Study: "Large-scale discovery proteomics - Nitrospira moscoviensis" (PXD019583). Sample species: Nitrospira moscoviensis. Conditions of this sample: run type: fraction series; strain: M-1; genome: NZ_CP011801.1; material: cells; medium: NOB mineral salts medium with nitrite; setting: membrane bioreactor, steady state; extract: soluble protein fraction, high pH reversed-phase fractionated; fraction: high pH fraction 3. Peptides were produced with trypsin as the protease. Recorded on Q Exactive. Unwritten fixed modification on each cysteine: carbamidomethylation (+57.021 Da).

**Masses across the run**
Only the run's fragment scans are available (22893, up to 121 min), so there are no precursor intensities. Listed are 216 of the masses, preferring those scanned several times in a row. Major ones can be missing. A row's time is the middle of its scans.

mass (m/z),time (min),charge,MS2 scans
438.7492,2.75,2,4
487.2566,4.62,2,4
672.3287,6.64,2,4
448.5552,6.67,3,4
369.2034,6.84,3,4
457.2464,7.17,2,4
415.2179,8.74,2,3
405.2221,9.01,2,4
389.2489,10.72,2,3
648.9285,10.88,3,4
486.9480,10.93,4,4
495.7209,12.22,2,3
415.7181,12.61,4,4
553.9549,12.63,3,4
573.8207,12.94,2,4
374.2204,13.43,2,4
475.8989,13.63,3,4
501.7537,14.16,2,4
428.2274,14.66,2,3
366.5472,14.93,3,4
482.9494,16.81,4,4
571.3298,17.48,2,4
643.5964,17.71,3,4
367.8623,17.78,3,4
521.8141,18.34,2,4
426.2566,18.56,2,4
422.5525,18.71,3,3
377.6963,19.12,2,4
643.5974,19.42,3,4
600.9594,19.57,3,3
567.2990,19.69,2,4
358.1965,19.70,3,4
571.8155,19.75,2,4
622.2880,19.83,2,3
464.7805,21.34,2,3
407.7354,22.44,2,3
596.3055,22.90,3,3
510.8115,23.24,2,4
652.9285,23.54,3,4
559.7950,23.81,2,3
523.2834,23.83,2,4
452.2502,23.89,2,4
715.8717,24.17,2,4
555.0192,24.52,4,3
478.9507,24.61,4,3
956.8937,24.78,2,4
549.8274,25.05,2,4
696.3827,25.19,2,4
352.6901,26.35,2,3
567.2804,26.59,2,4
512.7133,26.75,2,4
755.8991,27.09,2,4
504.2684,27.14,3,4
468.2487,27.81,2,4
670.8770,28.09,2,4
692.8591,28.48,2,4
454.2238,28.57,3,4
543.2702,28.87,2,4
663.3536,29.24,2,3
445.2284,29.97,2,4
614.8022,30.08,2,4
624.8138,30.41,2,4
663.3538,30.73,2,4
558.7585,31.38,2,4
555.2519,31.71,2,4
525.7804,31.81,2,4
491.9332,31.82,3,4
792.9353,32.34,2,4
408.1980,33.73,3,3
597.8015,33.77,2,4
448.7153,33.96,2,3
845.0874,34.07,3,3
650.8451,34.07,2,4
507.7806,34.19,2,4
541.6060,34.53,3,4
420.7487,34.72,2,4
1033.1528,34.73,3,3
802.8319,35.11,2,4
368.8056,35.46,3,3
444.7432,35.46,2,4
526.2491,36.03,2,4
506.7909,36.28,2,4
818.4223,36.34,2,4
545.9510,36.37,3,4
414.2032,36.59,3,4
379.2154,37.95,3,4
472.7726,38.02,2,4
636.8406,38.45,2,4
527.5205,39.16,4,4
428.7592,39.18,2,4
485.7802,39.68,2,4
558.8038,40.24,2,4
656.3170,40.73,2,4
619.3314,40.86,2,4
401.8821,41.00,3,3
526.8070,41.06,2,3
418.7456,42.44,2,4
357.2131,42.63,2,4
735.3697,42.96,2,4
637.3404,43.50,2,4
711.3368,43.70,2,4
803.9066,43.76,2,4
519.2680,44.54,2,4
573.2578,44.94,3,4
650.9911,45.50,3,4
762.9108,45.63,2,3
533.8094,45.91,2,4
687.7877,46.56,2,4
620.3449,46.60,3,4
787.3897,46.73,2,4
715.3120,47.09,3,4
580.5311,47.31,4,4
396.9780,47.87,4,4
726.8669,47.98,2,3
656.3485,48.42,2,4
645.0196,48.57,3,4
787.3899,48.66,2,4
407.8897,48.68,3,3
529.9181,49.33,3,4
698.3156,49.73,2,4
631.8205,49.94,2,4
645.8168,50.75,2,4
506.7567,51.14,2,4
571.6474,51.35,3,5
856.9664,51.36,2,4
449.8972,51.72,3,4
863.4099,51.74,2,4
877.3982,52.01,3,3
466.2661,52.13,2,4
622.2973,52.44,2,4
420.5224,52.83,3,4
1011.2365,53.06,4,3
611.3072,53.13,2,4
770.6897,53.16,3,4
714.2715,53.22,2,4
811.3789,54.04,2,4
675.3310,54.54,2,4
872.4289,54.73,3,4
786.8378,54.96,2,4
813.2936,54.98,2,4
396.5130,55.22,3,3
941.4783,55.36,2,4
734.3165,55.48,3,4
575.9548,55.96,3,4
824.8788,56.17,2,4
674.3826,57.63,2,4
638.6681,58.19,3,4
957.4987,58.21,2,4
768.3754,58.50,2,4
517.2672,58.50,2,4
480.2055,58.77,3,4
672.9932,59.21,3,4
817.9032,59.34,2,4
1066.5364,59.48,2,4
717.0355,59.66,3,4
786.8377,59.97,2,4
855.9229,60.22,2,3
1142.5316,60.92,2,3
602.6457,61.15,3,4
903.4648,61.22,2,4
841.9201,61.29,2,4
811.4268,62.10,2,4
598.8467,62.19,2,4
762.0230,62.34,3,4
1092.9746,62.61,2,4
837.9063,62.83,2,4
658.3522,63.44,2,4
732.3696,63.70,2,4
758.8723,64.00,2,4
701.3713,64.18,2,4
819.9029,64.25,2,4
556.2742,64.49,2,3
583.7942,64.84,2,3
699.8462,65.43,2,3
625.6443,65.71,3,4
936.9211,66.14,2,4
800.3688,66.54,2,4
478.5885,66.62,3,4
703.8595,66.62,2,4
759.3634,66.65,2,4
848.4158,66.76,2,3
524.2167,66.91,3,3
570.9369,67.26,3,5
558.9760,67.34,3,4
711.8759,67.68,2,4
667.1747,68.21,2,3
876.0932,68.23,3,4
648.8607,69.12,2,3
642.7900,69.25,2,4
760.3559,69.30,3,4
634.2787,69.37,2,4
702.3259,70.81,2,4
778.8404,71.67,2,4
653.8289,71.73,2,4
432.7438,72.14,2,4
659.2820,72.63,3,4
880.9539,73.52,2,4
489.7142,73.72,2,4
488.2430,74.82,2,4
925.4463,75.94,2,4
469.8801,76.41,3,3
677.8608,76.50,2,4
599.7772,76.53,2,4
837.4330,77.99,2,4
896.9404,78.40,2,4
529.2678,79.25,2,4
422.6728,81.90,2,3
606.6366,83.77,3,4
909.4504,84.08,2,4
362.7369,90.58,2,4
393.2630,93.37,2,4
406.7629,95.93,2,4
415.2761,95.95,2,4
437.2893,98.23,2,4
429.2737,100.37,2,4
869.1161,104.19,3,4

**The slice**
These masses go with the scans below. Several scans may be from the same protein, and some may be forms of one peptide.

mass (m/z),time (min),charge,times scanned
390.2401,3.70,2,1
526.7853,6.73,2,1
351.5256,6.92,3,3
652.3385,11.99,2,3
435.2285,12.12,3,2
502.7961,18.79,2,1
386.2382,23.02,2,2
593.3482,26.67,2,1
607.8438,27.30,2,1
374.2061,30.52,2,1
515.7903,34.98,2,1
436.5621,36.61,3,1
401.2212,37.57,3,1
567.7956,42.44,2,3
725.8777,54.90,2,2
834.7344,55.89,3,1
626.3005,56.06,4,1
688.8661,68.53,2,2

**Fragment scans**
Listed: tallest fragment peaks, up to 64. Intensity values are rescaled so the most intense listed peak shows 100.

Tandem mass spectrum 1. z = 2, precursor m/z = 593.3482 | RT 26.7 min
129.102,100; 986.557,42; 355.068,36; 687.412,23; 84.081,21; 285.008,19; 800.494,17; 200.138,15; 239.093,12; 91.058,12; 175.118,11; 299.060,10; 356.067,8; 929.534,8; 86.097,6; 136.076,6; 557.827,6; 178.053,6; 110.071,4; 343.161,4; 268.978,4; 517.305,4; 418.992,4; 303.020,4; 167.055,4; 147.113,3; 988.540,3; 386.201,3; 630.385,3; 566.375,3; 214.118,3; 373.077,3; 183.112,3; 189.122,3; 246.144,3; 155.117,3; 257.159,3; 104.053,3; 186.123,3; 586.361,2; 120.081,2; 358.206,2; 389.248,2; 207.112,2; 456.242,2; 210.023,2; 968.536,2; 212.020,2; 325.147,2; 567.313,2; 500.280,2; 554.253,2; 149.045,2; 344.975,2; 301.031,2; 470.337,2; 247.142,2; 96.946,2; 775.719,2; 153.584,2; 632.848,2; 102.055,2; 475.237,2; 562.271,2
Peaks accounted for: {"y_1+": 175.118, "y_3+": 389.248, "y_4+": 517.305, "y_5+": 630.385, "y_6+": 687.412, "y_7+": 800.494, "y_8+": 929.534, "y_9+": 986.557, "y_10++": 557.827, "b_2+": 200.138, "b_3+": 257.159, "b_4+": 386.201, "y_4-NH3+": 500.280, "b_2-NH3+": 183.112, "a_4+": 358.206, "immonium K-NH3": 84.081, "immonium L/I": 86.097, "immonium E": 102.055}
Possible identities:
- AKGEIGIQTIR: 99%
From: 4-hydroxy-tetrahydrodipicolinate reductase (dapB, A0A0K2G7A9)

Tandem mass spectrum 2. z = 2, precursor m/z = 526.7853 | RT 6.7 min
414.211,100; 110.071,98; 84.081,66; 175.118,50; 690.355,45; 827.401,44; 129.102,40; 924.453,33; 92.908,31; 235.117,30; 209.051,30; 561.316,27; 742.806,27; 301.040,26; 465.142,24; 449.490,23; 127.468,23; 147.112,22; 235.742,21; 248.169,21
Peaks accounted for: {"y_1+": 175.118, "y_5+": 561.316, "y_6+": 690.355, "y_7++": 414.211, "int(PH)": 235.117, "immonium K-NH3": 84.081, "immonium H": 110.071}
Possible identities:
- KPHEAAMLR: 99%
From: DNA gyrase subunit B (gyrB, A0A0K2G792)

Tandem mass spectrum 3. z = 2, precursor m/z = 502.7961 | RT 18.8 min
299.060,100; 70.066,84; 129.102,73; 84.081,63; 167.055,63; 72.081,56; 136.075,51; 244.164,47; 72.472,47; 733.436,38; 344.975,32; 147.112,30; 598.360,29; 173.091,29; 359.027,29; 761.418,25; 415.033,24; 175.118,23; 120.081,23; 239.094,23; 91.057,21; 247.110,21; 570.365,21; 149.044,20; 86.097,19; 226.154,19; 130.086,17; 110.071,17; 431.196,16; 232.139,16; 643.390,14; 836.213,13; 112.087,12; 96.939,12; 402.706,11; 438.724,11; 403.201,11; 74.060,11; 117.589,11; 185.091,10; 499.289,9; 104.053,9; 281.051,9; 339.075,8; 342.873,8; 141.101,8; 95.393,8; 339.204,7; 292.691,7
Peaks accounted for: {"y_1+": 147.112, "y_2+": 244.164, "b_5+": 499.289, "b_6+": 598.360, "b_7+": 761.418, "y_1-H2O+": 129.102, "y_1-NH3+": 130.086, "y_2-H2O+": 226.154, "a_6+": 570.365, "immonium P": 70.066, "immonium V": 72.081, "immonium T": 74.060, "immonium K-NH3": 84.081, "immonium L/I": 86.097, "immonium R-NH3": 112.087, "immonium Y": 136.075}
Possible identities:
- RTLAGVYPK: 70%
From: DNA gyrase subunit B (gyrB, A0A0K2G792), if the peptide is right

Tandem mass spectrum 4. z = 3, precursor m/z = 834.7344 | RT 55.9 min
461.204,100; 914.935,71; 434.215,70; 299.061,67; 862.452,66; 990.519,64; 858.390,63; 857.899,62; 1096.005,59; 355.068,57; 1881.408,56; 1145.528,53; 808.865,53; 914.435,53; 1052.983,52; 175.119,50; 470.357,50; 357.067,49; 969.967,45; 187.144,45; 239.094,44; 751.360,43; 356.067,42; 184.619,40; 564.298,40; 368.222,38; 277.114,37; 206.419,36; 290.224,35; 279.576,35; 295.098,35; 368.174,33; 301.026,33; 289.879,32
Peaks accounted for: {"y_1+": 175.119, "y_3+": 434.215, "y_7+": 862.452, "y_8+": 990.519, "y_9++": 564.298, "y_14++": 857.899, "y_15++": 914.435, "y_18++": 1096.005, "y_16-H2O++": 969.967, "a_2+": 187.144, "int(PSFE)": 461.204, "y_15++ isotope": 914.935}
Possible identities:
- LTPSFEIVDDEEHQSNKVVCR: 90%
From: DNA gyrase subunit B (gyrB, A0A0K2G792)

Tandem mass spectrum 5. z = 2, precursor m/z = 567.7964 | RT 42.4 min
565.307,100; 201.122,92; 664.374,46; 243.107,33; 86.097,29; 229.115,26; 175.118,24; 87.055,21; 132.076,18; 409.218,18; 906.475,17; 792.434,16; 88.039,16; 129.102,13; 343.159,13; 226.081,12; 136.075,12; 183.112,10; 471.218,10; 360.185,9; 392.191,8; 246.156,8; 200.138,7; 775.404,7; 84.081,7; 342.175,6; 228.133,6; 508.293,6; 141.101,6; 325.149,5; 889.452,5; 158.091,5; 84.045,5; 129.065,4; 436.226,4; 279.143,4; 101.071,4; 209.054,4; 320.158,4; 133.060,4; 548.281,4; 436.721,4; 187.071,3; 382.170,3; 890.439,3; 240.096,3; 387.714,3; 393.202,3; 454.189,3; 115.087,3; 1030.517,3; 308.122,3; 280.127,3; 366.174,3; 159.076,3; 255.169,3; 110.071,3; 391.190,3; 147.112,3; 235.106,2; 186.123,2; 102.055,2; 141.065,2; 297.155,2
Peaks accounted for: {"y_1+": 175.118, "y_2+": 246.156, "y_3+": 409.218, "y_5+": 565.307, "y_6+": 664.374, "y_7+": 792.434, "y_8+": 906.475, "b_2+": 229.115, "b_3+": 343.159, "b_4+": 471.218, "y_1-NH3+": 158.091, "y_3-NH3+": 392.191, "y_5-NH3+": 548.281, "y_7-NH3+": 775.404, "b_3-H2O+": 325.149, "b_4-NH3+": 454.189, "a_1+": 88.039, "a_2+": 201.122, "int(LN-CO)": 200.138, "int(LN)": 228.133, "int(YA)": 235.106, "int(NQ)": 243.107, "int(GVY)": 320.158, "int(NQV)": 342.175, "immonium Q-NH3": 84.045, "immonium L/I": 86.097, "immonium N": 87.055, "immonium Q": 101.071, "immonium Y": 136.075}
Possible identities:
- DLNQVGVYAR: 99%
From: 4-hydroxy-tetrahydrodipicolinate reductase (dapB, A0A0K2G7A9)

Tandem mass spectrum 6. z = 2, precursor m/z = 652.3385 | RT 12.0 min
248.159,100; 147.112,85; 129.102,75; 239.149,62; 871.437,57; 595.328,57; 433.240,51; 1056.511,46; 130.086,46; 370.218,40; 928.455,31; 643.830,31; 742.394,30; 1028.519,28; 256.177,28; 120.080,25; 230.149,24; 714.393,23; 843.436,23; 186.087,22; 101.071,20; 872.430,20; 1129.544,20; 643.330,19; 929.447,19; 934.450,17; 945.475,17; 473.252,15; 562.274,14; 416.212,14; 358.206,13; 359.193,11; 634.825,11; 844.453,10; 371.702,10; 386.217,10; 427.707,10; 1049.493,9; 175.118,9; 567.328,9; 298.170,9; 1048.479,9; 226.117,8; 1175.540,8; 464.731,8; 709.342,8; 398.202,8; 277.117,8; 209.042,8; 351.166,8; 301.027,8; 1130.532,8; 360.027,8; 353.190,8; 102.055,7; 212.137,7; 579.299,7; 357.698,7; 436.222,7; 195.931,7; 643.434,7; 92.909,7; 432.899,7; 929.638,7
Peaks accounted for: {"y_1+": 147.112, "y_2+": 248.159, "y_4+": 433.240, "y_5+": 562.274, "y_6+": 709.342, "y_8+": 934.450, "y_9+": 1048.479, "b_2+": 256.177, "b_3+": 370.218, "b_5+": 595.328, "b_5++": 298.170, "b_6+": 742.394, "b_6++": 371.702, "b_7+": 871.437, "b_7++": 436.222, "b_8+": 928.455, "b_8++": 464.731, "b_9+": 1056.511, "y_1-H2O+": 129.102, "y_1-NH3+": 130.086, "y_2-H2O+": 230.149, "y_3-H2O+": 358.206, "y_3-NH3+": 359.193, "y_4-NH3+": 416.212, "b_2-NH3+": 239.149, "b_3-NH3+": 353.190, "b_7-NH3++": 427.707, "a_9+": 1028.519, "parent-H2O++": 643.330, "parent-NH3++": 643.830, "int(GQ)": 186.087, "int(PQ)": 226.117, "int(FE)": 277.117, "immonium Q": 101.071, "immonium E": 102.055, "immonium F": 120.080}
Possible identities:
- VRNPQFEGQTK: 99%
From: DNA gyrase subunit B (gyrB, A0A0K2G792)

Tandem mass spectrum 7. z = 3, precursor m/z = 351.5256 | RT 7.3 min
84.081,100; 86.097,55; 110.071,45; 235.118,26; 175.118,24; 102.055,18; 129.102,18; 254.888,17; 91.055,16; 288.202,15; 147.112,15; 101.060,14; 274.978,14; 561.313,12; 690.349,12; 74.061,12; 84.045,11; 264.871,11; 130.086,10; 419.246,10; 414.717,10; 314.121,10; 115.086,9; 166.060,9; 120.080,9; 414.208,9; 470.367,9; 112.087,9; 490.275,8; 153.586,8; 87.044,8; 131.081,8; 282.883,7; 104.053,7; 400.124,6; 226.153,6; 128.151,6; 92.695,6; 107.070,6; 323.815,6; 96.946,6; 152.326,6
Same neutral mass as scan 2, in a different charge state. Recurring here: that scan's y_1+, y_5+, y_6+ and y_7++.
Peaks accounted for: {"y_1+": 175.118, "y_2+": 288.202, "y_3+": 419.246, "y_4+": 490.275, "y_5+": 561.313, "y_6+": 690.349, "y_7++": 414.208, "b_2+": 226.153, "immonium E-H2O": 84.045, "immonium K-NH3": 84.081, "immonium L/I": 86.097, "immonium E": 102.055, "immonium M": 104.053, "immonium H": 110.071, "immonium R-NH3": 112.087}
Possible identities:
- KPHEAAMLR: 99%
From: DNA gyrase subunit B (gyrB, A0A0K2G792)

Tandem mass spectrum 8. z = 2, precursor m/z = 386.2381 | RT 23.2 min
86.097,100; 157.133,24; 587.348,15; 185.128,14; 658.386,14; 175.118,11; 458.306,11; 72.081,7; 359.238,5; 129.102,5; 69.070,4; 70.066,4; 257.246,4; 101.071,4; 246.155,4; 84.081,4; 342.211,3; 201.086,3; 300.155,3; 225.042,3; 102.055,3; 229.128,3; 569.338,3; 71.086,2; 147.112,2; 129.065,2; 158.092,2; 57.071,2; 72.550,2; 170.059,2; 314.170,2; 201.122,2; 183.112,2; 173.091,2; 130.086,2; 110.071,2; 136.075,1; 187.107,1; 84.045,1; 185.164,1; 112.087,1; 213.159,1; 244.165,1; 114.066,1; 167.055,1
Peaks accounted for: {"y_1+": 175.118, "y_2+": 246.155, "y_3+": 359.238, "y_4+": 458.306, "y_5+": 587.348, "y_6+": 658.386, "b_2+": 185.128, "b_3+": 314.170, "y_1-NH3+": 158.092, "y_2-NH3+": 229.128, "y_3-NH3+": 342.211, "y_5-H2O+": 569.338, "a_2+": 157.133, "int(AE-CO)": 173.091, "int(VL-CO)": 185.164, "int(AE)": 201.086, "int(VL)": 213.159, "int(AEV)": 300.155, "immonium V": 72.081, "immonium E-H2O": 84.045, "immonium L/I": 86.097, "immonium E": 102.055, "immonium R-NH3": 112.087}
Possible identities:
- IAEVLAR: 99%
From: 4-hydroxy-tetrahydrodipicolinate reductase (dapB, A0A0K2G7A9)

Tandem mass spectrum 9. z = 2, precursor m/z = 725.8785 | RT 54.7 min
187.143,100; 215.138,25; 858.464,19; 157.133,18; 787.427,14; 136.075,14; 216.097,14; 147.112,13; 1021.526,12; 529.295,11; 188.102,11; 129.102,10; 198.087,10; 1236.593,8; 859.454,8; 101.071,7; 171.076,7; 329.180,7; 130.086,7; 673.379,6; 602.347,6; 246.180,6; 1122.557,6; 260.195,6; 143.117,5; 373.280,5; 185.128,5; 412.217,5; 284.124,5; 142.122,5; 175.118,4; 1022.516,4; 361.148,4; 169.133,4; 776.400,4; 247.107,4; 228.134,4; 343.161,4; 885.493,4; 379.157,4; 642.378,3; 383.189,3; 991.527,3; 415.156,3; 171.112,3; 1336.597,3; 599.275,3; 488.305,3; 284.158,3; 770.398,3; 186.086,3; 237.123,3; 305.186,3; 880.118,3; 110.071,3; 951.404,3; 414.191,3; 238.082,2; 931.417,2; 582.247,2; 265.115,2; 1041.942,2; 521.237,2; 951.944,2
Peaks accounted for: {"y_1+": 147.112, "y_2+": 260.195, "y_3+": 373.280, "y_4+": 488.305, "y_5+": 602.347, "y_6+": 673.379, "y_7+": 787.427, "y_8+": 858.464, "y_9+": 1021.526, "b_2+": 215.138, "b_3+": 329.180, "y_1-H2O+": 129.102, "y_1-NH3+": 130.086, "y_7-NH3+": 770.398, "b_4-H2O+": 412.217, "a_2+": 187.143, "int(AN)": 186.086, "int(NT-CO)": 188.102, "int(NT-H2O)": 198.087, "int(NT)": 216.097, "int(IN)": 228.134, "int(TY-CO)": 237.123, "int(TY-H2O)": 247.107, "int(TY)": 265.115, "int(NDL)": 343.161, "int(NTY-H2O)": 361.148, "int(NTY)": 379.157, "int(NAND)": 415.156, "immonium Y": 136.075}
Possible identities:
- TINTYANANDLLK: 99%
From: DNA gyrase subunit B (gyrB, A0A0K2G792)

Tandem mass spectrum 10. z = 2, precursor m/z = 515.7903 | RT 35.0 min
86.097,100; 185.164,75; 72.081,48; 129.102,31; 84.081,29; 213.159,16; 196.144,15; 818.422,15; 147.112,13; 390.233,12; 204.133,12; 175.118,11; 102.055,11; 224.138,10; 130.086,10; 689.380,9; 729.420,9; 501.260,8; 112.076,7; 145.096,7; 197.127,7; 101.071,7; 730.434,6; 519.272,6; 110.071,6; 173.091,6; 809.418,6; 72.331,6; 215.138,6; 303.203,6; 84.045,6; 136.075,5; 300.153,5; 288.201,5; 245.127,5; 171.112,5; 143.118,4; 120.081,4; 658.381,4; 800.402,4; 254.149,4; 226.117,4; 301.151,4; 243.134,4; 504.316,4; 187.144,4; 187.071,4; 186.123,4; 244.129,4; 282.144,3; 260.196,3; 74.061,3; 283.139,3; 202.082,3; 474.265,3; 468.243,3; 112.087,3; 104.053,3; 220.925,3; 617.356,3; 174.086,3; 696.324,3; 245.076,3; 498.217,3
Peaks accounted for: {"y_1+": 147.112, "y_2+": 204.133, "y_3+": 303.203, "y_4+": 390.233, "y_5+": 519.272, "y_7+": 689.380, "y_8+": 818.422, "b_2+": 213.159, "y_1-H2O+": 129.102, "y_1-NH3+": 130.086, "y_2-H2O+": 186.123, "y_5-H2O+": 501.260, "a_2+": 185.164, "int(GI-CO)": 143.118, "int(GI)": 171.112, "int(EG)": 187.071, "int(IE-CO)": 215.138, "int(SVG-H2O)": 226.117, "int(IE)": 243.134, "int(SVG)": 244.129, "int(IEG-H2O)": 282.144, "int(IEG)": 300.153, "immonium V": 72.081, "immonium E-H2O": 84.045, "immonium K-NH3": 84.081, "immonium L/I": 86.097, "immonium E": 102.055}
Possible identities:
- VIEGIESVGK: 99%
From: GTP 3',8-cyclase (moaA, A0A0K2GA69)

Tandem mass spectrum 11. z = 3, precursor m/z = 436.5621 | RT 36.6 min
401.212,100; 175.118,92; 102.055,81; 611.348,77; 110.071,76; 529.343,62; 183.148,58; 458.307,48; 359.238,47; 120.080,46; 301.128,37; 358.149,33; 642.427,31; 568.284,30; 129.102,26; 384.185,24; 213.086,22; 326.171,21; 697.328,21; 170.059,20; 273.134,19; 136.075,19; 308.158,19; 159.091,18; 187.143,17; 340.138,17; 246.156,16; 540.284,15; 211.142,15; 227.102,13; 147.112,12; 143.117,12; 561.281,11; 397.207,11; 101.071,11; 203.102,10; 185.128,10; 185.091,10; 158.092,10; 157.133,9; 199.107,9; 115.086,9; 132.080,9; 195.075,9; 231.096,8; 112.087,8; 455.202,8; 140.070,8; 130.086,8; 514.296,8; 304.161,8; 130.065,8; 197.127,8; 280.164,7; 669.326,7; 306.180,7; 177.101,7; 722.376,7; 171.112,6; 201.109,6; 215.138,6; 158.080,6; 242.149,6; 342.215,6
Peaks accounted for: {"y_1+": 175.118, "y_2+": 304.161, "y_3+": 401.212, "y_3++": 201.109, "y_4+": 514.296, "y_5+": 611.348, "y_5++": 306.180, "b_2+": 301.128, "b_3+": 358.149, "b_4+": 455.202, "b_5+": 568.284, "b_6+": 697.328, "y_1-NH3+": 158.092, "y_3-NH3+": 384.185, "y_6-H2O+": 722.376, "b_3-H2O+": 340.138, "a_2+": 273.134, "int(PI-CO)": 183.148, "int(EP-CO)": 199.107, "int(PI)": 211.142, "int(EP)": 227.102, "int(GPIE)": 397.207, "immonium E": 102.055, "immonium H": 110.071, "immonium R-NH3": 112.087, "immonium Y": 136.075}
Possible identities:
- HYGPIEPLPER: 99%
From: GTP 3',8-cyclase (moaA, A0A0K2GA69)
Probable second peptide in the scan: ETLAVLAR (2+, m/z 436.76): b_2+ 231.096, y_2+ 246.156, y_3+ 359.238, y_4+ 458.307, y_5+ 529.343, y_6+ 642.427

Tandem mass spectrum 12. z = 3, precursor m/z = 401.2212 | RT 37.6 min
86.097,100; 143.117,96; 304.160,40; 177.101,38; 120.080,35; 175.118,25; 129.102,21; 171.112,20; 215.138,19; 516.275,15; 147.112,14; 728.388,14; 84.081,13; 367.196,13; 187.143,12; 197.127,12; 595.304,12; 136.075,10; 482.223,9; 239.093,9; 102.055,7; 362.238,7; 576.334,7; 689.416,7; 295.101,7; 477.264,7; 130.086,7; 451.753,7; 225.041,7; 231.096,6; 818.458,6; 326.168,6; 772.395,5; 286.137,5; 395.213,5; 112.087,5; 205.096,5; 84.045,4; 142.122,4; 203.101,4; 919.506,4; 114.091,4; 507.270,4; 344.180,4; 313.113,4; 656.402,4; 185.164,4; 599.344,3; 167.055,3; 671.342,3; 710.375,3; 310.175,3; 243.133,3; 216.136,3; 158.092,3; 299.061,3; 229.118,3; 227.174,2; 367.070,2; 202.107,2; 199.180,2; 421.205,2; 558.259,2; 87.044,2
Peaks accounted for: {"y_1+": 175.118, "y_2+": 304.160, "y_6++": 395.213, "y_7++": 451.753, "y_8++": 516.275, "b_2+": 171.112, "y_1-NH3+": 158.092, "y_4-NH3+": 558.259, "y_5-NH3+": 671.342, "y_6-NH3+": 772.395, "y_8-H2O++": 507.270, "a_2+": 143.117, "int(IT-CO)": 187.143, "int(IT-H2O)": 197.127, "int(IT)": 215.138, "int(LE)": 243.133, "int(EIT-H2O)": 326.168, "int(EIT)": 344.180, "immonium E-H2O": 84.045, "immonium L/I": 86.097, "immonium E": 102.055, "immonium R-NH3": 112.087}
Possible identities:
- GLEITLRDER: 99%
From: DNA gyrase subunit B (gyrB, A0A0K2G792)
Probable second peptide in the scan: AVLTELVDSKK (3+, m/z 401.57): y_1+ 147.112, y_3+ 362.238, y_4+ 477.264, y_5+ 576.334, y_6+ 689.416, y_7+ 818.458, y_8+ 919.506

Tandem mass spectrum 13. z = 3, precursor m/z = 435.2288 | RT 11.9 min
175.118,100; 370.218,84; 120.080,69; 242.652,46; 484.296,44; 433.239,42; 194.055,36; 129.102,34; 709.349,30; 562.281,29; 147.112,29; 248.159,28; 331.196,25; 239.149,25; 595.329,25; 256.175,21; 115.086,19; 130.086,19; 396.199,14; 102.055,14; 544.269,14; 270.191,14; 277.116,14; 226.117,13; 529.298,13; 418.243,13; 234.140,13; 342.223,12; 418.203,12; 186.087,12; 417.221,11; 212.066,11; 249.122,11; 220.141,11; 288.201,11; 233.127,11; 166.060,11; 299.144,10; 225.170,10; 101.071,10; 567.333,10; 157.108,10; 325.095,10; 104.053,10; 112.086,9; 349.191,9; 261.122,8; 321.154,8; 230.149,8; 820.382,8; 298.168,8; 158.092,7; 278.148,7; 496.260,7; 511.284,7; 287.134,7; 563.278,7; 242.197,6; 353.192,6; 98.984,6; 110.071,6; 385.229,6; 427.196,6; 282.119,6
The same neutral mass as scan 6, at another charge and at about the same time. Recurring here: scan 6's b_3+, b_5+, b_5++, y_1+, y_2+, y_4+, y_5+ and y_6+.
Peaks accounted for: {"y_1+": 147.112, "y_2+": 248.159, "y_4+": 433.239, "y_5+": 562.281, "y_6+": 709.349, "b_2+": 256.175, "b_3+": 370.218, "b_4++": 234.140, "b_5+": 595.329, "b_5++": 298.168, "y_1-H2O+": 129.102, "y_1-NH3+": 130.086, "y_2-H2O+": 230.149, "y_5-H2O+": 544.269, "y_7-NH3+": 820.382, "b_2-NH3+": 239.149, "b_2-NH3++": 120.080, "b_3-NH3+": 353.192, "a_3+": 342.223, "a_5+": 567.333, "int(GQ-CO)": 158.092, "int(GQ)": 186.087, "int(PQ)": 226.117, "int(FE-CO)": 249.122, "int(FE)": 277.116, "int(GQT)": 287.134, "int(RNPQ)": 496.260, "immonium Q": 101.071, "immonium E": 102.055, "immonium R-NH3": 112.086}
Possible identities:
- VRNPQFEGQTK: 99%
From: DNA gyrase subunit B (gyrB, A0A0K2G792)

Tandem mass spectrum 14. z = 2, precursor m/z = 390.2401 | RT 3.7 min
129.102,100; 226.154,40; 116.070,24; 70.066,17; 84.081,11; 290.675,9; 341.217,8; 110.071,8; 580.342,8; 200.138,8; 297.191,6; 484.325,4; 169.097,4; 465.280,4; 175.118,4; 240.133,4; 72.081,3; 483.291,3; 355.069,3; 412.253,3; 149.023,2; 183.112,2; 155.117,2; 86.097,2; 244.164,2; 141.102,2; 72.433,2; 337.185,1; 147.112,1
Peaks accounted for: {"y_1+": 116.070, "y_2+": 244.164, "y_3+": 341.217, "y_4+": 412.253, "y_5+": 483.291, "y_6+": 580.342, "y_6++": 290.675, "b_2+": 200.138, "b_3+": 297.191, "y_2-H2O+": 226.154, "b_2-NH3+": 183.112, "int(PAA)": 240.133, "int(PAAP)": 337.185, "int(PAAPK)": 465.280, "immonium P": 70.066, "immonium K-NH3": 84.081}
Possible identities:
- AKPAAPKP: 95%
From: Uncharacterized protein (NITMOv2_0736, A0A0K2G984)

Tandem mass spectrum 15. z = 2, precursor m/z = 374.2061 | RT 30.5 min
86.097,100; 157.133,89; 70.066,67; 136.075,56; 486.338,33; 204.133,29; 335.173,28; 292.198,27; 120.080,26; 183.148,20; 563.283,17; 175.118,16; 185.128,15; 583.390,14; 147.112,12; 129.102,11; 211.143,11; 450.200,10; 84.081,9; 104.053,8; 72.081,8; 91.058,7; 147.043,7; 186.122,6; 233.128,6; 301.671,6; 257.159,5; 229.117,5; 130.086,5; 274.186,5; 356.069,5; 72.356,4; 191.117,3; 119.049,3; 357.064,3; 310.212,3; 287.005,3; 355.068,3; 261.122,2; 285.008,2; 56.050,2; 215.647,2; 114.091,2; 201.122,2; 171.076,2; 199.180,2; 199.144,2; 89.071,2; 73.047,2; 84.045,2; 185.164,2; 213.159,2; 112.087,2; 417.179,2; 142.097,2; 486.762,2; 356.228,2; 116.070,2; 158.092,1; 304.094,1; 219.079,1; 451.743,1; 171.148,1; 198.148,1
Peaks accounted for: {"y_1+": 147.112, "y_2+": 204.133, "y_3+": 335.173, "y_4+": 450.200, "y_5+": 563.283, "b_2+": 185.128, "y_1-H2O+": 129.102, "y_1-NH3+": 130.086, "y_2-H2O+": 186.122, "a_2+": 157.133, "int(LD-CO)": 201.122, "int(LD)": 229.117, "int(DMG)": 304.094, "int(LDMG)": 417.179, "immonium K-NH3": 84.081, "immonium L/I": 86.097, "immonium M": 104.053}
Possible identities:
- AILDMGK: 99%
From: DNA gyrase subunit B (gyrB, A0A0K2G792)

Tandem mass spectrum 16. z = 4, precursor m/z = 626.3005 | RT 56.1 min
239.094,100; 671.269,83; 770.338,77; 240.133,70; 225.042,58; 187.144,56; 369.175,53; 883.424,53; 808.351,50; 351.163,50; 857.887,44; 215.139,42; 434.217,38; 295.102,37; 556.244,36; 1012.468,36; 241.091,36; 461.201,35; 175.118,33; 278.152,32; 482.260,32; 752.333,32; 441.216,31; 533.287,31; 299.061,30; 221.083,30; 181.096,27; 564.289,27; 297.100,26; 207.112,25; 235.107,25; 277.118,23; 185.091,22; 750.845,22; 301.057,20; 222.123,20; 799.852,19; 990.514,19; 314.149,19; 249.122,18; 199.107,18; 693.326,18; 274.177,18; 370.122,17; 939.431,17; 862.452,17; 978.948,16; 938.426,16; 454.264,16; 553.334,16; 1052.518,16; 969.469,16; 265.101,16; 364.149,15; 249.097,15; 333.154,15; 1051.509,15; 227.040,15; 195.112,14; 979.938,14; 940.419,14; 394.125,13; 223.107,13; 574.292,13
The same neutral mass as scan 4, in a different charge state and at about the same time. Shared peaks include scan 4's y_1+, y_3+, y_7+, y_8+, y_9++ and y_14++.
Peaks accounted for: {"y_1+": 175.118, "y_3+": 434.217, "y_4+": 533.287, "y_7+": 862.452, "y_8+": 990.514, "y_9++": 564.289, "y_11++": 693.326, "y_12++": 750.845, "y_13++": 808.351, "y_14++": 857.887, "y_16++": 978.948, "b_2+": 215.139, "y_13-NH3++": 799.852, "a_2+": 187.144, "int(SFE)": 364.149, "int(PSFE)": 461.201}
Possible identities:
- LTPSFEIVDDEEHQSNKVVCR: 99%
From: DNA gyrase subunit B (gyrB, A0A0K2G792)

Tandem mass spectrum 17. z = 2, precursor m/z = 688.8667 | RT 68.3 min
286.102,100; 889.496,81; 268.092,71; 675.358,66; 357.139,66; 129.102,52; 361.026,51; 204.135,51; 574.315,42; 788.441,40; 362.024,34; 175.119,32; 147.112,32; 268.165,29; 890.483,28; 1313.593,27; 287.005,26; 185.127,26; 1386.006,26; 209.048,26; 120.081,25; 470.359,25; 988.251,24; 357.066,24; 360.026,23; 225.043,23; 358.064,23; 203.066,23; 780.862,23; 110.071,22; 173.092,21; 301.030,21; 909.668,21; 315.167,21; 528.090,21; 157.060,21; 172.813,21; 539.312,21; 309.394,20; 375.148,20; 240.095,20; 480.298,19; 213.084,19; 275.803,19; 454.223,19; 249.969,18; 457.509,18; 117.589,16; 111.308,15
Peaks accounted for: {"y_1+": 147.112, "y_2+": 204.135, "y_6+": 574.315, "y_7+": 675.358, "y_8+": 788.441, "y_9+": 889.496, "b_2+": 203.066, "b_4+": 375.148, "y_1-H2O+": 129.102, "y_3-H2O+": 315.167, "b_3-H2O+": 286.102, "b_4-H2O+": 357.139}
Possible identities:
- DSTALTLTGALEGK: 99%
From: 4-hydroxy-tetrahydrodipicolinate reductase (dapB, A0A0K2G7A9)

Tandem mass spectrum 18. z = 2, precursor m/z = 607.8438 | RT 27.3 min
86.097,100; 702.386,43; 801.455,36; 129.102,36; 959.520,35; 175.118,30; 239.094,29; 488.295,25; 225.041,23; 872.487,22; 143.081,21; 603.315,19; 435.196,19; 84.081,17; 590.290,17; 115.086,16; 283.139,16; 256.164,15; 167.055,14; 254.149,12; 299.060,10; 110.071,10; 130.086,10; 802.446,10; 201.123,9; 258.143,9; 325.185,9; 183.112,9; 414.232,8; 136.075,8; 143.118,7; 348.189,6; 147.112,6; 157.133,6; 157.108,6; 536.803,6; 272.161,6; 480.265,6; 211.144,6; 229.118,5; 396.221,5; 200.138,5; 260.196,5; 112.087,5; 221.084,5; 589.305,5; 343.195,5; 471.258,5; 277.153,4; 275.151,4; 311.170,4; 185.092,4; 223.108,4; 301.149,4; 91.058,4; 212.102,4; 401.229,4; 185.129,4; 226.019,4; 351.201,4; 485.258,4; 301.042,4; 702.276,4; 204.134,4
Peaks accounted for: {"y_1+": 175.118, "y_4+": 488.295, "y_5+": 603.315, "y_6+": 702.386, "y_7+": 801.455, "y_7++": 401.229, "y_8+": 872.487, "y_9+": 959.520, "y_9++": 480.265, "y_10++": 536.803, "b_2+": 143.081, "b_3+": 256.164, "b_4+": 343.195, "b_5+": 414.232, "y_1-H2O+": 157.108, "y_9-H2O++": 471.258, "b_4-H2O+": 325.185, "b_5-H2O+": 396.221, "a_2+": 115.086, "int(AL-CO)": 157.133, "int(LS-H2O)": 183.112, "int(AL)": 185.129, "int(AK)": 200.138, "int(LS)": 201.123, "int(ALS-H2O)": 254.149, "int(SAV)": 258.143, "int(ALS)": 272.161, "immonium K-NH3": 84.081, "immonium L/I": 86.097, "immonium R-NH3": 112.087}
Possible identities:
- AALSAVVDNAKR: 99%
From: DNA gyrase subunit B (gyrB, A0A0K2G792)

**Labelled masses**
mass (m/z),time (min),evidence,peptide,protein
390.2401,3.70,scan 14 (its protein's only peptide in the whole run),AKPAAPKP,Uncharacterized protein (A0A0K2G984) (rests on one peptide)
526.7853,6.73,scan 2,KPHEAAMLR,gyrB
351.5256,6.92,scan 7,KPHEAAMLR,gyrB
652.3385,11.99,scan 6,VRNPQFEGQTK,gyrB
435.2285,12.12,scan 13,VRNPQFEGQTK,gyrB
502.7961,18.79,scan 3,RTLAGVYPK (uncertain),"gyrB, if the peptide is right"
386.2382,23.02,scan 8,IAEVLAR,dapB
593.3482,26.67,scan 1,AKGEIGIQTIR,dapB
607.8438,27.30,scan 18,AALSAVVDNAKR,gyrB
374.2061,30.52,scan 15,AILDMGK,gyrB
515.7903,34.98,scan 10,VIEGIESVGK,moaA
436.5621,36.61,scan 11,HYGPIEPLPER,moaA
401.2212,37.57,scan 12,GLEITLRDER,gyrB
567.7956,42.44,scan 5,DLNQVGVYAR,dapB
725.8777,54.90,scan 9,TINTYANANDLLK,gyrB
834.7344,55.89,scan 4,LTPSFEIVDDEEHQSNKVVCR,gyrB
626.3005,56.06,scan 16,LTPSFEIVDDEEHQSNKVVCR,gyrB
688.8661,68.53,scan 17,DSTALTLTGALEGK,dapB

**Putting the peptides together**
- Scans 1, 5, 8 and 17: 4 peptides of 4-hydroxy-tetrahydrodipicolinate reductase (dapB, A0A0K2G7A9). These scans cover residues 23-36, 170-176, 181-190 and 198-208 of its 267 residues.
- Scans 2, 4, 6, 7, 9, 12, 13, 15, 16 and 18: 7 peptides of DNA gyrase subunit B (gyrB, A0A0K2G792). These scans cover residues 208-217, 301-313, 335-345, 618-626, 643-654, 663-683 and 743-749 of its 822 residues. Scan 3 may belong here too.
- Scans 10 and 11: 2 peptides of GTP 3',8-cyclase (moaA, A0A0K2GA69). These scans cover residues 151-160 and 227-237 of its 354 residues.